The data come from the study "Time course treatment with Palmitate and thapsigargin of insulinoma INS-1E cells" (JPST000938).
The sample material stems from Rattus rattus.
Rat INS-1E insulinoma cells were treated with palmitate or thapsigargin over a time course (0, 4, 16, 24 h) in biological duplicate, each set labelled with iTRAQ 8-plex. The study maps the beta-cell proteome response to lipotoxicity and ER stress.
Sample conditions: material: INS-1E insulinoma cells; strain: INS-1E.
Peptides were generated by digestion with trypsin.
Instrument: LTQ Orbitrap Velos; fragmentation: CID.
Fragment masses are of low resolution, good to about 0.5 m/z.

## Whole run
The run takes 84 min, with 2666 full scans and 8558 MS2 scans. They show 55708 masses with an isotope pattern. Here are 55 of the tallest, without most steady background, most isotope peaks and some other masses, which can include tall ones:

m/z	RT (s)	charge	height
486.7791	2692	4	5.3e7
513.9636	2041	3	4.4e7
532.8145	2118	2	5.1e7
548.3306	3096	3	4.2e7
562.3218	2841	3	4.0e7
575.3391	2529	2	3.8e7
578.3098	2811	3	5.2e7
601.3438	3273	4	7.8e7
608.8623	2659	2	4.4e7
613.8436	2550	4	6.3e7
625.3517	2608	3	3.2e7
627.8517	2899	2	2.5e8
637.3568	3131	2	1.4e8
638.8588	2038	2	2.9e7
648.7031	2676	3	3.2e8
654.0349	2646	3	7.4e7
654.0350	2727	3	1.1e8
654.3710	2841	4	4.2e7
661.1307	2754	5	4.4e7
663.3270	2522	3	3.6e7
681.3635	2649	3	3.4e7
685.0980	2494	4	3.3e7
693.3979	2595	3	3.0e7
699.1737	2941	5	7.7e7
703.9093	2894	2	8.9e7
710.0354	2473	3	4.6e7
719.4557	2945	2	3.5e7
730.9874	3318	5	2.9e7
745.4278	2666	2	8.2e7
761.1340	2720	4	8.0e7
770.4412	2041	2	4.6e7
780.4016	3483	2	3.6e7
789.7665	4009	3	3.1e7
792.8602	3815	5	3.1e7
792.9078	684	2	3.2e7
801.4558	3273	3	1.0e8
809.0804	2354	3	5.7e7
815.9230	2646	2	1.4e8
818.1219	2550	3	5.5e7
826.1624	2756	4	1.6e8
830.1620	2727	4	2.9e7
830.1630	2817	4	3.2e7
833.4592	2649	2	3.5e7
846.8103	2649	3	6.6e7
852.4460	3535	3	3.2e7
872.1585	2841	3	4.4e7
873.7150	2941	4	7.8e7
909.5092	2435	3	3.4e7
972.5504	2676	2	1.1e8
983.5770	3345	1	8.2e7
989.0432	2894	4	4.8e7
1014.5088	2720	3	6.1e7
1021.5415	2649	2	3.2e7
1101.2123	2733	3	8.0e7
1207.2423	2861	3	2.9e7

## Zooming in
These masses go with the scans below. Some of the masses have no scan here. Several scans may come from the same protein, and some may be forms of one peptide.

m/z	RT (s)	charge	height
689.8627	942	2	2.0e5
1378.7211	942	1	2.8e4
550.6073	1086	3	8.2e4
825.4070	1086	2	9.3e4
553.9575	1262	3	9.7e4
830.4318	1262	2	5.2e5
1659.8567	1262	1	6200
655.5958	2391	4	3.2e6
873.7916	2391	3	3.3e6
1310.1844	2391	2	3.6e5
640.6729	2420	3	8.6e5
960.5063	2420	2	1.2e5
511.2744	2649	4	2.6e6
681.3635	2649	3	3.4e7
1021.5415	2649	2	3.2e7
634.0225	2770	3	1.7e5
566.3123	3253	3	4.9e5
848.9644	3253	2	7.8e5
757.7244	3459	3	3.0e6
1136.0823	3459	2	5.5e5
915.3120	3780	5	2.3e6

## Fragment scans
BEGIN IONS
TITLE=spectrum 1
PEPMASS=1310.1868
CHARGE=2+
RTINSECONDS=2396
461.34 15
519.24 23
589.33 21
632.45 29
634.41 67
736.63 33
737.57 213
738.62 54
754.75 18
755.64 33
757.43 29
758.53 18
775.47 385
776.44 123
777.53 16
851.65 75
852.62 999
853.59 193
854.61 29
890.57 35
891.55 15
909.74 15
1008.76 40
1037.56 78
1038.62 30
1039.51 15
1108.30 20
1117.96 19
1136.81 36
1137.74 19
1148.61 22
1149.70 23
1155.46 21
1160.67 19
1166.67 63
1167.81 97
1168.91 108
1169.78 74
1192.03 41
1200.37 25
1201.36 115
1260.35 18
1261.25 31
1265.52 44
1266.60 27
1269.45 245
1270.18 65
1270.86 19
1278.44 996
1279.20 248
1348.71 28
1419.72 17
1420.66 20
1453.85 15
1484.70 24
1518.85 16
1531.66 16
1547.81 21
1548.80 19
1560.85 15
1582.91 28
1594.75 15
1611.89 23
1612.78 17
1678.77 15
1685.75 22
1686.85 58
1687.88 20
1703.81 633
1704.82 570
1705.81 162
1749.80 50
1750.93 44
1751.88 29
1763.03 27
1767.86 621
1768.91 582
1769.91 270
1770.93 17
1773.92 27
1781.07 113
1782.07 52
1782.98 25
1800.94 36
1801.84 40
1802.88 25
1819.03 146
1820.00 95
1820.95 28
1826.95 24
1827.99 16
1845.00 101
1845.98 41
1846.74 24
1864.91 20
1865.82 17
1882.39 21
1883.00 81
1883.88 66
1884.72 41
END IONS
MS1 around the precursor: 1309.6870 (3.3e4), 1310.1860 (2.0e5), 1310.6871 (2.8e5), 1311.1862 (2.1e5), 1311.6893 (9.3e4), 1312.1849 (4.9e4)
Top candidate: [iTRAQ8plex]-K[iTRAQ8plex]N[Deamidated]GVQAM[Oxidation]VEFDSVQSAQR
How sure: 99%
Labelled peaks: 461.34 (y4), 589.33 (y5), 775.47 (y7), 890.57 (y8), 1037.56 (y9), 1166.67 (y10), 1611.89 (y14), 1767.86 (y16), 1883.00 (y17), 737.57 (b1), 852.62 (b2), 1008.76 (b4), 1136.81 (b5), 1453.85 (b8), 1582.91 (b9), 1845.00 (b11), 757.43 (y7-H2O), 1148.61 (y10-H2O), 1749.80 (y16-H2O), 1864.91 (y17-H2O), 1826.95 (b11-H2O), 738.62 (b1 M+1), 758.53 (y7-H2O M+1), 776.44 (y7 M+1), 853.59 (b2 M+1), 1038.62 (y9 M+1), 1137.74 (b5 M+1), 1612.78 (y14 M+1), 1768.91 (y16 M+1), 1845.98 (b11 M+1), 1883.88 (y17 M+1)

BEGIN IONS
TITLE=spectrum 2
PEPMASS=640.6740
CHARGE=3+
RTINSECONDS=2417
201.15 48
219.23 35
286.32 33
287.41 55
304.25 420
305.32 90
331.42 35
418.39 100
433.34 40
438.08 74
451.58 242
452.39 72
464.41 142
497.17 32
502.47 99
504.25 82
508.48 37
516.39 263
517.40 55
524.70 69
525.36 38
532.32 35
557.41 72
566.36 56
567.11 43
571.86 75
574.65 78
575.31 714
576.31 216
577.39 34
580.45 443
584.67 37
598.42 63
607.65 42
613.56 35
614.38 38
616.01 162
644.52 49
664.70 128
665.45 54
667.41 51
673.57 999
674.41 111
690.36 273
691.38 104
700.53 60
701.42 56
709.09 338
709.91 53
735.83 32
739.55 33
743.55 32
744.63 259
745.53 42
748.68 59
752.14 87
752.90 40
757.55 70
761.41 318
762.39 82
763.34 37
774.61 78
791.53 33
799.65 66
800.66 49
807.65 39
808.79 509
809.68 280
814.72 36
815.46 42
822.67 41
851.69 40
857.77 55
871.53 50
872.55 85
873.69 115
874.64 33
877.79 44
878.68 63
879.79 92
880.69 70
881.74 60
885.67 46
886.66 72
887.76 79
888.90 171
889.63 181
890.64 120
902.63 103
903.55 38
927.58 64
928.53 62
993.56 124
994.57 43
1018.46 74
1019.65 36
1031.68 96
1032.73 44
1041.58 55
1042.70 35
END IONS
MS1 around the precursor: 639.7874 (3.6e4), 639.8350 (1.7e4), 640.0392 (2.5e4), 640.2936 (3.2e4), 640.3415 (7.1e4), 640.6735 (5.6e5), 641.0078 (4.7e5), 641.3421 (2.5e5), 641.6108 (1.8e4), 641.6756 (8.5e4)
Top candidate: [iTRAQ8plex]-IRSLQEQADAAEER
How sure: 98%
Labelled peaks: 304.25 (y2), 433.34 (y3), 504.25 (y4), 575.31 (y5), 690.36 (y6), 761.41 (y7), 1018.46 (y9), 752.14 (y13 2+), 418.39 (b1), 774.61 (b4), 902.63 (b5), 1031.68 (b6), 516.39 (b6 2+), 580.45 (b7 2+), 616.01 (b8 2+), 673.57 (b9 2+), 709.09 (b10 2+), 744.63 (b11 2+), 808.79 (b12 2+), 873.69 (b13 2+), 757.55 (b4-NH3), 576.31 (y5 M+1), 691.38 (y6 M+1), 762.39 (y7 M+1), 903.55 (b5 M+1), 1019.65 (y9 M+1), 1032.73 (b6 M+1)

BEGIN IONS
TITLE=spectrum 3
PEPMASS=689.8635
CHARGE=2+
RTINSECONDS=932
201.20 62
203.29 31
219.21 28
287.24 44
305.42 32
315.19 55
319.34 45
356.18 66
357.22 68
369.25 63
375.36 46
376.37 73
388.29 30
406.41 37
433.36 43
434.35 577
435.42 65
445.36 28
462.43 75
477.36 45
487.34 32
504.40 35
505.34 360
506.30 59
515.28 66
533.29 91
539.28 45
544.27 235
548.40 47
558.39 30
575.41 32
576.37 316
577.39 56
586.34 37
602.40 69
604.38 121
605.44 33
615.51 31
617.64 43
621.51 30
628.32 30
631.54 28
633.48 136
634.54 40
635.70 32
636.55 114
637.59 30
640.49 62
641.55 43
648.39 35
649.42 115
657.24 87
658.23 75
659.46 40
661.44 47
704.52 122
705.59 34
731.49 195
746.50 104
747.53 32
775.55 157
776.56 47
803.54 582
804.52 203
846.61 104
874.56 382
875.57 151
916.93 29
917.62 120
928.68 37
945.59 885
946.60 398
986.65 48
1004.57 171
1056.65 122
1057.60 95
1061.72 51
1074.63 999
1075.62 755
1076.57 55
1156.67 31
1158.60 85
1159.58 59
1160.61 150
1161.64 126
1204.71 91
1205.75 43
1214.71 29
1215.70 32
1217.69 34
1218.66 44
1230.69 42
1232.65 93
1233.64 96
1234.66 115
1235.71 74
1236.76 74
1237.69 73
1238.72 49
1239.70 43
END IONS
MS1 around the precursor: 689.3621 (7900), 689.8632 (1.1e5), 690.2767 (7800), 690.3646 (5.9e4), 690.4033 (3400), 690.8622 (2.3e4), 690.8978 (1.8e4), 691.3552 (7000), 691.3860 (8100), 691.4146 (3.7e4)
Top candidate: [iTRAQ8plex]-EAAGAAAASAER
How sure: 99%
Labelled peaks: 375.36 (y3), 462.43 (y4), 533.29 (y5), 604.38 (y6), 746.50 (y8), 803.54 (y9), 874.56 (y10), 945.59 (y11), 434.35 (b1), 505.34 (b2), 576.37 (b3), 633.48 (b4), 704.52 (b5), 775.55 (b6), 846.61 (b7), 917.62 (b8), 1004.57 (b9), 1204.71 (b11), 287.24 (y2-NH3), 445.36 (y4-NH3), 586.34 (y6-H2O), 487.34 (b2-H2O), 558.39 (b3-H2O), 615.51 (b4-H2O), 986.65 (b9-H2O), 406.41 (a1), 477.36 (a2), 548.40 (a3), 435.42 (b1 M+1), 506.30 (b2 M+1), 577.39 (b3 M+1), 634.54 (b4 M+1), 705.59 (b5 M+1), 776.56 (b6 M+1), 804.52 (y9 M+1), 875.57 (y10 M+1), 946.60 (y11 M+1), 1205.75 (b11 M+1)

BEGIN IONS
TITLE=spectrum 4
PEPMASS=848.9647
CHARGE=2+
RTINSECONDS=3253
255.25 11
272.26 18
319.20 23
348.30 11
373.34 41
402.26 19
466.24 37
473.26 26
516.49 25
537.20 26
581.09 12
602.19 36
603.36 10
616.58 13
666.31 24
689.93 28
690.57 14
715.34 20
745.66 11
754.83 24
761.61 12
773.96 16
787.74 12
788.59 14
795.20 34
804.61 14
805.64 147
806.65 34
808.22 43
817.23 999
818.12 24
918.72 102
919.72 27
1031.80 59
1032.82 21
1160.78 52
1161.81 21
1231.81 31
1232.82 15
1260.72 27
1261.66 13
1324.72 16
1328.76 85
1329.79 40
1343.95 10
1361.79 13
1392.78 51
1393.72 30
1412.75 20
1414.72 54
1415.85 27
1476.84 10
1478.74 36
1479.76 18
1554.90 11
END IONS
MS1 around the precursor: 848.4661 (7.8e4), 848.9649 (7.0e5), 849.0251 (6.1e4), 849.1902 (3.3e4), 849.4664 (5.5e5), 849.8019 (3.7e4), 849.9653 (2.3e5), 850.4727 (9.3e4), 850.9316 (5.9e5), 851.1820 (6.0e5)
Top candidate: [Acetyl]-M[Oxidation]EFAELIK[iTRAQ8plex]TPR
How sure: 99%
Labelled peaks: 272.26 (y2), 373.34 (y3), 805.64 (y4), 918.72 (y5), 1031.80 (y6), 516.49 (y6 2+), 1160.78 (y7), 1231.81 (y8), 689.93 (y9 2+), 754.83 (y10 2+), 319.20 (b2), 466.24 (b3), 537.20 (b4), 666.31 (b5), 806.65 (y4 M+1), 919.72 (y5 M+1), 1032.82 (y6 M+1), 1161.81 (y7 M+1), 1232.82 (y8 M+1)

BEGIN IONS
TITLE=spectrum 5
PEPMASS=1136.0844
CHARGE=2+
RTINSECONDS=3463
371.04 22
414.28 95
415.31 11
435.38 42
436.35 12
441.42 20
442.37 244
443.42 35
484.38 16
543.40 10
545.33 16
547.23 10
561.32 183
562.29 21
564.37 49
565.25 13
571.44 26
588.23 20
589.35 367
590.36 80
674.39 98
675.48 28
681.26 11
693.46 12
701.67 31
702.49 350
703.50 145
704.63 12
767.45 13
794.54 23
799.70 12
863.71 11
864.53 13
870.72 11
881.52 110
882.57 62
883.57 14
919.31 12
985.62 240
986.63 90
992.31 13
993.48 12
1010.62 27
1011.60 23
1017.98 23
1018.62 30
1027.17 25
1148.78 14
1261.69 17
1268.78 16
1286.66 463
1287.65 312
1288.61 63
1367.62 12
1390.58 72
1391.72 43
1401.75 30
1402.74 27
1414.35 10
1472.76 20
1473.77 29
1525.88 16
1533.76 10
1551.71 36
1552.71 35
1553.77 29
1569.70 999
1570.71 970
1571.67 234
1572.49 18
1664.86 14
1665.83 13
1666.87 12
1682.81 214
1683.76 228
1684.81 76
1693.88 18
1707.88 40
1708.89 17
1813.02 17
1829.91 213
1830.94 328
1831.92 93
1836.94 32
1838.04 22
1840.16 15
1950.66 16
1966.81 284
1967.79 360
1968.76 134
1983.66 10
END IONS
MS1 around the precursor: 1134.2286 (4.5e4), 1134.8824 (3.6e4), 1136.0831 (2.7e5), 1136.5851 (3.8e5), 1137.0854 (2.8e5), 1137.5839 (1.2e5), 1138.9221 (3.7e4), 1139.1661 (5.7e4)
Top candidate: [iTRAQ8plex]-HFIPADYLESTEEFIR
How sure: 99%
Labelled peaks: 435.38 (y3), 564.37 (y4), 794.54 (y6), 881.52 (y7), 1010.62 (y8), 1286.66 (y10), 1401.75 (y11), 1569.70 (y13), 1682.81 (y14), 1829.91 (y15), 442.37 (b1), 589.35 (b2), 702.49 (b3), 985.62 (b6), 1261.69 (b8), 1707.88 (b12), 1836.94 (b13), 1551.71 (y13-H2O), 571.44 (b2-H2O), 414.28 (a1), 561.32 (a2), 674.39 (a3), 436.35 (y3 M+1), 443.42 (b1 M+1), 565.25 (y4 M+1), 590.36 (b2 M+1), 703.50 (b3 M+1), 882.57 (y7 M+1), 986.63 (b6 M+1), 1287.65 (y10 M+1), 1402.74 (y11 M+1), 1570.71 (y13 M+1), 1683.76 (y14 M+1), 1708.89 (b12 M+1), 1838.04 (b13 M+1)

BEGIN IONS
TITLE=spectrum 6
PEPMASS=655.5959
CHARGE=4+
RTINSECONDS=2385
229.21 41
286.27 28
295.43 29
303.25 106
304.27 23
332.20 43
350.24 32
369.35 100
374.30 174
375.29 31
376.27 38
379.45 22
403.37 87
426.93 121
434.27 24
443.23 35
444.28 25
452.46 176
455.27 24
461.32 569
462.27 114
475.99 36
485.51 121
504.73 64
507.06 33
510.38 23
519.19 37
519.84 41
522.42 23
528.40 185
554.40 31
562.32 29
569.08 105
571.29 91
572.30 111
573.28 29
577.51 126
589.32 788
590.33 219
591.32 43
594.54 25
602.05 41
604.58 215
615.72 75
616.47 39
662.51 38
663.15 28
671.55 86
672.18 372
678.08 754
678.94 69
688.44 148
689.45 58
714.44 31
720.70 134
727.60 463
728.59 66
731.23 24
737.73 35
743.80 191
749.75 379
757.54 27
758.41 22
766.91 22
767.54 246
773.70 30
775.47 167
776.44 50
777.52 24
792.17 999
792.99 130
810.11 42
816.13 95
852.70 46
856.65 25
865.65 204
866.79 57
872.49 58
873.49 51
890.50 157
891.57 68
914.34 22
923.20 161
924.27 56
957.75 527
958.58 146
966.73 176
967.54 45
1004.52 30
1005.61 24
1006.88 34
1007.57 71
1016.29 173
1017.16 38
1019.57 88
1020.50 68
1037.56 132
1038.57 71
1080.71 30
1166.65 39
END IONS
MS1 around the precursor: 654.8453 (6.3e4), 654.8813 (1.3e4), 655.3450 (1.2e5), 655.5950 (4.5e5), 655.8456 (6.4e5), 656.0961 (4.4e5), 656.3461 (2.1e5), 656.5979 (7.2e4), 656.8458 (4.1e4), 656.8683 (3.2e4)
Same neutral mass as scan 1, at another charge and at about the same time. Shared peaks include that scan's b2, y4, y5, y7, y8, y9 and y10.
Top candidate: [iTRAQ8plex]-K[iTRAQ8plex]N[Deamidated]GVQAM[Oxidation]VEFDSVQSAQR
How sure: 98%
Labelled peaks: 303.25 (y2), 374.30 (y3), 461.32 (y4), 589.32 (y5), 688.44 (y6), 775.47 (y7), 890.50 (y8), 1037.56 (y9), 1166.65 (y10), 369.35 (b1 2+), 852.70 (b2), 426.93 (b2 2+), 569.08 (b5 2+), 604.58 (b6 2+), 678.08 (b7 2+), 727.60 (b8 2+), 792.17 (b9 2+), 865.65 (b10 2+), 923.20 (b11 2+), 966.73 (b12 2+), 1016.29 (b13 2+), 571.29 (y5-H2O), 572.30 (y5-NH3), 872.49 (y8-H2O), 1019.57 (y9-H2O), 957.75 (b12-H2O 2+), 375.29 (y3 M+1), 462.27 (y4 M+1), 573.28 (y5-NH3 M+1), 590.33 (y5 M+1), 689.45 (y6 M+1), 776.44 (y7 M+1), 1038.57 (y9 M+1)

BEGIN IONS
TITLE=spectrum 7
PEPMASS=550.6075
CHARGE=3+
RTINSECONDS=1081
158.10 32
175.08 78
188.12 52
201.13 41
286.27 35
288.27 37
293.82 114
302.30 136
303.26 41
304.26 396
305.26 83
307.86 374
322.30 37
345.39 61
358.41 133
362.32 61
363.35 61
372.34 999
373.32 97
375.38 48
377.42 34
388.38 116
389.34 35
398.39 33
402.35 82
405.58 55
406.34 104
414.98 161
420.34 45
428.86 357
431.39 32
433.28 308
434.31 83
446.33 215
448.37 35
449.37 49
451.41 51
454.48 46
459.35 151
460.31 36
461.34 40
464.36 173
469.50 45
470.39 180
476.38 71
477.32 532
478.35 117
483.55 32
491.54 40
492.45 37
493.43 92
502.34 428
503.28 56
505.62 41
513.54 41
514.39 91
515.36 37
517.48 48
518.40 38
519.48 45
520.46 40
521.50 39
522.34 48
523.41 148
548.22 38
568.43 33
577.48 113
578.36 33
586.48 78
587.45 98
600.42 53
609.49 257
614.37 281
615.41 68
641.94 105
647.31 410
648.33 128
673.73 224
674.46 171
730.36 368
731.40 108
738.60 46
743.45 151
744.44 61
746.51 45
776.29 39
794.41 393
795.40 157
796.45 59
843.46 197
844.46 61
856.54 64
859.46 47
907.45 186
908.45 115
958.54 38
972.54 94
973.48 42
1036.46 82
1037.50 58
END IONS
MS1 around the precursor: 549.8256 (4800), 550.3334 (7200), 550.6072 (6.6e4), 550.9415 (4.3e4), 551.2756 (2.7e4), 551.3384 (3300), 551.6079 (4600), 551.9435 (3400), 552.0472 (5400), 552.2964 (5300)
Top candidate: [iTRAQ8plex]-TAHEIM[Oxidation]VDEER
How sure: 99%
Labelled peaks: 175.08 (y1), 304.26 (y2), 433.28 (y3), 548.22 (y4), 647.31 (y5), 794.41 (y6), 907.45 (y7), 1036.46 (y8), 587.45 (y9 2+), 406.34 (b1), 477.32 (b2), 614.37 (b3), 307.86 (b3 2+), 743.45 (b4), 372.34 (b4 2+), 856.54 (b5), 428.86 (b5 2+), 502.34 (b6 2+), 609.49 (b8 2+), 673.73 (b9 2+), 158.10 (y1-NH3), 459.35 (b2-H2O), 493.43 (b6-H2O 2+), 449.37 (a2), 586.48 (a3), 434.31 (y3 M+1), 460.31 (b2-H2O M+1), 478.35 (b2 M+1), 615.41 (b3 M+1), 648.33 (y5 M+1), 744.44 (b4 M+1), 795.40 (y6 M+1), 908.45 (y7 M+1), 1037.50 (y8 M+1)

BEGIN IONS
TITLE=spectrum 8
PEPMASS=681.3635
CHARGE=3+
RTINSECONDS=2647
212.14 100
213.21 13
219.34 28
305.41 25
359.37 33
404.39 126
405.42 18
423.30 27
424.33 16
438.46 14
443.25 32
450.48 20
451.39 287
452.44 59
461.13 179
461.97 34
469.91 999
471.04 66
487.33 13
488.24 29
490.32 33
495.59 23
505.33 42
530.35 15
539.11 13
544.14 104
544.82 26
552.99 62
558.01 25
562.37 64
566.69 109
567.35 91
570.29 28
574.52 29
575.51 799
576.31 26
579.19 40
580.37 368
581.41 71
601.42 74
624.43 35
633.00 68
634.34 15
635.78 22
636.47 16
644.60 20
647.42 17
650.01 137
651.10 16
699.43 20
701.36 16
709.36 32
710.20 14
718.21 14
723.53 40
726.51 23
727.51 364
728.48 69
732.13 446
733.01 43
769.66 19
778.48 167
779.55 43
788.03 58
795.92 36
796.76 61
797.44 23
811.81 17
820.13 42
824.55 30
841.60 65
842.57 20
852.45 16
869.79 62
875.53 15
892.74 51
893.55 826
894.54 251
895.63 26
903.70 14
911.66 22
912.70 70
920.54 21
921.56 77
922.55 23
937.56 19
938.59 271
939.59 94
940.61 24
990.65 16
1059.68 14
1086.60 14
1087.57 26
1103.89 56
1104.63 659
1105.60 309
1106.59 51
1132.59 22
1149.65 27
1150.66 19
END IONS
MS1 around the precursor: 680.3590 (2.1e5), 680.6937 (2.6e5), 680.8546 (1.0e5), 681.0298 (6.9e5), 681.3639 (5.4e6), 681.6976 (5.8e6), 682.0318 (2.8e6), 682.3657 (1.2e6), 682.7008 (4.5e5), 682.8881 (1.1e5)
Top candidate: [iTRAQ8plex]-VTC[Carbamidomethyl]IDPNPNFEK[iTRAQ8plex]
How sure: 99%
Labelled peaks: 451.39 (y1), 580.37 (y2), 727.51 (y3), 841.60 (y4), 938.59 (y5), 469.91 (y5 2+), 1149.65 (y7), 575.51 (y7 2+), 633.00 (y8 2+), 820.13 (y11 2+), 404.39 (b1), 505.33 (b2), 778.48 (b4), 893.55 (b5), 1104.63 (b7), 552.99 (b7 2+), 601.42 (b8 2+), 732.13 (b10 2+), 562.37 (y2-H2O), 824.55 (y4-NH3), 920.54 (y5-H2O), 921.56 (y5-NH3), 544.14 (b7-H2O 2+), 566.69 (y7-H2O 2+ or y7-NH3 2+), 405.42 (b1 M+1), 452.44 (y1 M+1), 581.41 (y2 M+1), 728.48 (y3 M+1), 779.55 (b4 M+1), 842.57 (y4 M+1), 894.54 (b5 M+1), 922.55 (y5-NH3 M+1), 939.59 (y5 M+1), 1105.60 (b7 M+1), 1150.66 (y7 M+1)

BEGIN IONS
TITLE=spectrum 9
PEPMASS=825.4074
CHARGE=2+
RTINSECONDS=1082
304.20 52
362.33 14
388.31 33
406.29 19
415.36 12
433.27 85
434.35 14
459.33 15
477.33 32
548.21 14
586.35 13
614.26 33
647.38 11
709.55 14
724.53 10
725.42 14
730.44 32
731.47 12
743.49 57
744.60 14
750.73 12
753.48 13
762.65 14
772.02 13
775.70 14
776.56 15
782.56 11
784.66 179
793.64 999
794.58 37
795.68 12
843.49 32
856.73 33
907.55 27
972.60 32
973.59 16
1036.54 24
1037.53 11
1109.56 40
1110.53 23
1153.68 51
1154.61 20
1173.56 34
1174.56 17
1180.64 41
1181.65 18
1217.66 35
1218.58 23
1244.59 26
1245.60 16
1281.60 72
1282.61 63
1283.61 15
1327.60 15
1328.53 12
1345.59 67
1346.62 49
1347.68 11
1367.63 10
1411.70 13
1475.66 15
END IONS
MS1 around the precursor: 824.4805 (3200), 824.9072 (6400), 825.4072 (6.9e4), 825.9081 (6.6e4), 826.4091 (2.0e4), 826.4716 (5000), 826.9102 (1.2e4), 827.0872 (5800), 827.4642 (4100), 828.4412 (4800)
The same neutral mass as scan 7, in a different charge state and at about the same time. The peaks in common include scan 7's b2, b4, y2, y3, y7 and y8.
Top candidate: [iTRAQ8plex]-TAHEIM[Oxidation]VDEER
How sure: 99%
Labelled peaks: 304.20 (y2), 433.27 (y3), 907.55 (y7), 1036.54 (y8), 1173.56 (y9), 1244.59 (y10), 477.33 (b2), 743.49 (b4), 1217.66 (b8), 434.35 (y3 M+1), 744.60 (b4 M+1), 1037.53 (y8 M+1), 1174.56 (y9 M+1), 1218.58 (b8 M+1), 1245.60 (y10 M+1)

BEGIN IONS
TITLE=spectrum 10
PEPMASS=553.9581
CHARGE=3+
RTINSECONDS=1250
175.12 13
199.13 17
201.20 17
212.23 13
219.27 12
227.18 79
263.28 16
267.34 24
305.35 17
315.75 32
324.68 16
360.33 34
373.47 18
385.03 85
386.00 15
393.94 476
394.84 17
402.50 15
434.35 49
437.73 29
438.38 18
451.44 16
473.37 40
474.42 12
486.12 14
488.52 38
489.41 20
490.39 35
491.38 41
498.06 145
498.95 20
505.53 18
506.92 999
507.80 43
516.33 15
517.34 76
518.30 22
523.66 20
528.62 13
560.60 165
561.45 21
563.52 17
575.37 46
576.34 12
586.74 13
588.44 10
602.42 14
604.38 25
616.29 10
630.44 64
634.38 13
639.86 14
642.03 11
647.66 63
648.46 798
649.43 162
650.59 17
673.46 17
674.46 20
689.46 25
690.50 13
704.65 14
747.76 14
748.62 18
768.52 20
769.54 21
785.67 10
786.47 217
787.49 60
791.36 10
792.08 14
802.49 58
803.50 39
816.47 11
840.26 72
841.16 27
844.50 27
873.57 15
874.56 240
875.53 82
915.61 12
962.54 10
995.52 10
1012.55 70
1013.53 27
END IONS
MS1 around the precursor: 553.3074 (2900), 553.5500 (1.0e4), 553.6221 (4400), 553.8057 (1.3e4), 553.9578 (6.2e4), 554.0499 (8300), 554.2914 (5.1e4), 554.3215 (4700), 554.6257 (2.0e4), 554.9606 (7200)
Top candidate: [iTRAQ8plex]-ETLPEPNSQGQR
How sure: 99%
Labelled peaks: 360.33 (y3), 575.37 (y5), 689.46 (y6), 786.47 (y7), 393.94 (y7 2+), 1012.55 (y9), 506.92 (y9 2+), 434.35 (b1), 648.46 (b3), 874.56 (b5), 385.03 (y7-H2O 2+), 498.06 (y9-H2O 2+), 517.34 (b2-H2O), 630.44 (b3-H2O), 518.30 (b2-H2O M+1), 576.34 (y5 M+1), 649.43 (b3 M+1), 690.50 (y6 M+1), 787.49 (y7 M+1), 875.53 (b5 M+1), 1013.53 (y9 M+1)

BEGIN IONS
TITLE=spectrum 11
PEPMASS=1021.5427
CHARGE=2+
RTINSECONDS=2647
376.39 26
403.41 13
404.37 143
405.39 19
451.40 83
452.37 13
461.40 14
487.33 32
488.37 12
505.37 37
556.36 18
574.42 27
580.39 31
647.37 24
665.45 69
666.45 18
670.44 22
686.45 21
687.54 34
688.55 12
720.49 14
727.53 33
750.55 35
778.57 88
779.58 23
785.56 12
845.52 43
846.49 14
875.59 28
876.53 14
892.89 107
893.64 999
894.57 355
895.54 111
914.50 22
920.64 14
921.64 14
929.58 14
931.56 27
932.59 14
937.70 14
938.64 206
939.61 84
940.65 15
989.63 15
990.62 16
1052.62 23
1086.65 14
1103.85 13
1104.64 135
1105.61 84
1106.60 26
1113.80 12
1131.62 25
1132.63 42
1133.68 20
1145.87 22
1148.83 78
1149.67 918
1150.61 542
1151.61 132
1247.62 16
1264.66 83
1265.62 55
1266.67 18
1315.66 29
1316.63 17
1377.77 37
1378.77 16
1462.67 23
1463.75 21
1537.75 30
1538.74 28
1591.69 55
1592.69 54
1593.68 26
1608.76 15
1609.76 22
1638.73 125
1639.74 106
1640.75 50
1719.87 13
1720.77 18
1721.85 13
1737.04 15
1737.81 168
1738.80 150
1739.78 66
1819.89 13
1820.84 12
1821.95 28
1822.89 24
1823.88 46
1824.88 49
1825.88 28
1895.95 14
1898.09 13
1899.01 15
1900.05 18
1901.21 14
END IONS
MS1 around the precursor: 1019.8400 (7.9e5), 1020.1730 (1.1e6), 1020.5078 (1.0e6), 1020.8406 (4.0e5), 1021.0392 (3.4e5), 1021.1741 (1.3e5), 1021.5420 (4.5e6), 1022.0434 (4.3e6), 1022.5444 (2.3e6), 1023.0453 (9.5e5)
Same neutral mass as scan 8, in a different charge state and at about the same time. Shared peaks include that scan's b4, b5, b7, y1, y2, y3, y5 and y7.
Top candidate: [iTRAQ8plex]-VTC[Carbamidomethyl]IDPNPNFEK[iTRAQ8plex]
How sure: 99%
Labelled peaks: 451.40 (y1), 580.39 (y2), 727.53 (y3), 938.64 (y5), 1052.62 (y6), 1149.67 (y7), 1264.66 (y8), 1377.77 (y9), 1537.75 (y10), 1638.73 (y11), 404.37 (b1), 505.37 (b2), 665.45 (b3), 778.57 (b4), 893.64 (b5), 990.62 (b6), 1104.64 (b7), 1315.66 (b9), 1462.67 (b10), 1131.62 (y7-H2O), 1132.63 (y7-NH3), 487.33 (b2-H2O), 647.37 (b3-H2O), 875.59 (b5-H2O), 376.39 (a1), 750.55 (a4), 405.39 (b1 M+1), 452.37 (y1 M+1), 488.37 (b2-H2O M+1), 666.45 (b3 M+1), 779.58 (b4 M+1), 876.53 (b5-H2O M+1), 894.57 (b5 M+1), 939.61 (y5 M+1), 1105.61 (b7 M+1), 1133.68 (y7-NH3 M+1), 1150.61 (y7 M+1), 1265.62 (y8 M+1), 1316.63 (b9 M+1), 1378.77 (y9 M+1), 1463.75 (b10 M+1), 1538.74 (y10 M+1), 1639.74 (y11 M+1)

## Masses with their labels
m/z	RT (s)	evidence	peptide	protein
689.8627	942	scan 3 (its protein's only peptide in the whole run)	[iTRAQ8plex]-EAAGAAAASAER	Sirt1 (rests on one peptide)
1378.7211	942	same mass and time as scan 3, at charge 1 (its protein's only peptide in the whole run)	[iTRAQ8plex]-EAAGAAAASAER	Sirt1 (rests on one peptide)
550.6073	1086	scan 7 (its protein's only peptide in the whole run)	[iTRAQ8plex]-TAHEIM[Oxidation]VDEER	Mrpl1 (rests on one peptide)
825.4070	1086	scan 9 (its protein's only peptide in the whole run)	[iTRAQ8plex]-TAHEIM[Oxidation]VDEER	Mrpl1 (rests on one peptide)
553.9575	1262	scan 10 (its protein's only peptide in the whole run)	[iTRAQ8plex]-ETLPEPNSQGQR	Ubl3 (rests on one peptide)
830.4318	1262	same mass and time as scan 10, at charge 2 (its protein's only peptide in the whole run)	[iTRAQ8plex]-ETLPEPNSQGQR	Ubl3 (rests on one peptide)
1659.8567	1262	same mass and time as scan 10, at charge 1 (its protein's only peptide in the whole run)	[iTRAQ8plex]-ETLPEPNSQGQR	Ubl3 (rests on one peptide)
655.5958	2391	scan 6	[iTRAQ8plex]-K[iTRAQ8plex]N[Deamidated]GVQAM[Oxidation]VEFDSVQSAQR	Hnrnpl
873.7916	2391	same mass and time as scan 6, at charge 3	[iTRAQ8plex]-K[iTRAQ8plex]N[Deamidated]GVQAM[Oxidation]VEFDSVQSAQR	Hnrnpl
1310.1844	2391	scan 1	[iTRAQ8plex]-K[iTRAQ8plex]N[Deamidated]GVQAM[Oxidation]VEFDSVQSAQR	Hnrnpl
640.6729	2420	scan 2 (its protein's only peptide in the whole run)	[iTRAQ8plex]-IRSLQEQADAAEER	Tpm1 (or a close relative) (rests on one peptide)
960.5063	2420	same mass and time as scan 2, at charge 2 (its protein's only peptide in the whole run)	[iTRAQ8plex]-IRSLQEQADAAEER	Tpm1 (or a close relative) (rests on one peptide)
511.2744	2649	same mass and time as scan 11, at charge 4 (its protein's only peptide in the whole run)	[iTRAQ8plex]-VTC[Carbamidomethyl]IDPNPNFEK[iTRAQ8plex]	Tmt1a (rests on one peptide)
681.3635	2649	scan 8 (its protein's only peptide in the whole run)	[iTRAQ8plex]-VTC[Carbamidomethyl]IDPNPNFEK[iTRAQ8plex]	Tmt1a (rests on one peptide)
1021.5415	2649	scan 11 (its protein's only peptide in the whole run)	[iTRAQ8plex]-VTC[Carbamidomethyl]IDPNPNFEK[iTRAQ8plex]	Tmt1a (rests on one peptide)
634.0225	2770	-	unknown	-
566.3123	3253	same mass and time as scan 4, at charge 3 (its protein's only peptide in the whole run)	[Acetyl]-M[Oxidation]EFAELIK[iTRAQ8plex]TPR	Mtmr9 (rests on one peptide)
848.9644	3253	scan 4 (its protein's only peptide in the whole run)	[Acetyl]-M[Oxidation]EFAELIK[iTRAQ8plex]TPR	Mtmr9 (rests on one peptide)
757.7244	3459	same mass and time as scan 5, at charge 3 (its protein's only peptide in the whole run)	[iTRAQ8plex]-HFIPADYLESTEEFIR	Sorbs1 (rests on one peptide)
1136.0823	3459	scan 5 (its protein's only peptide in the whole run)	[iTRAQ8plex]-HFIPADYLESTEEFIR	Sorbs1 (rests on one peptide)
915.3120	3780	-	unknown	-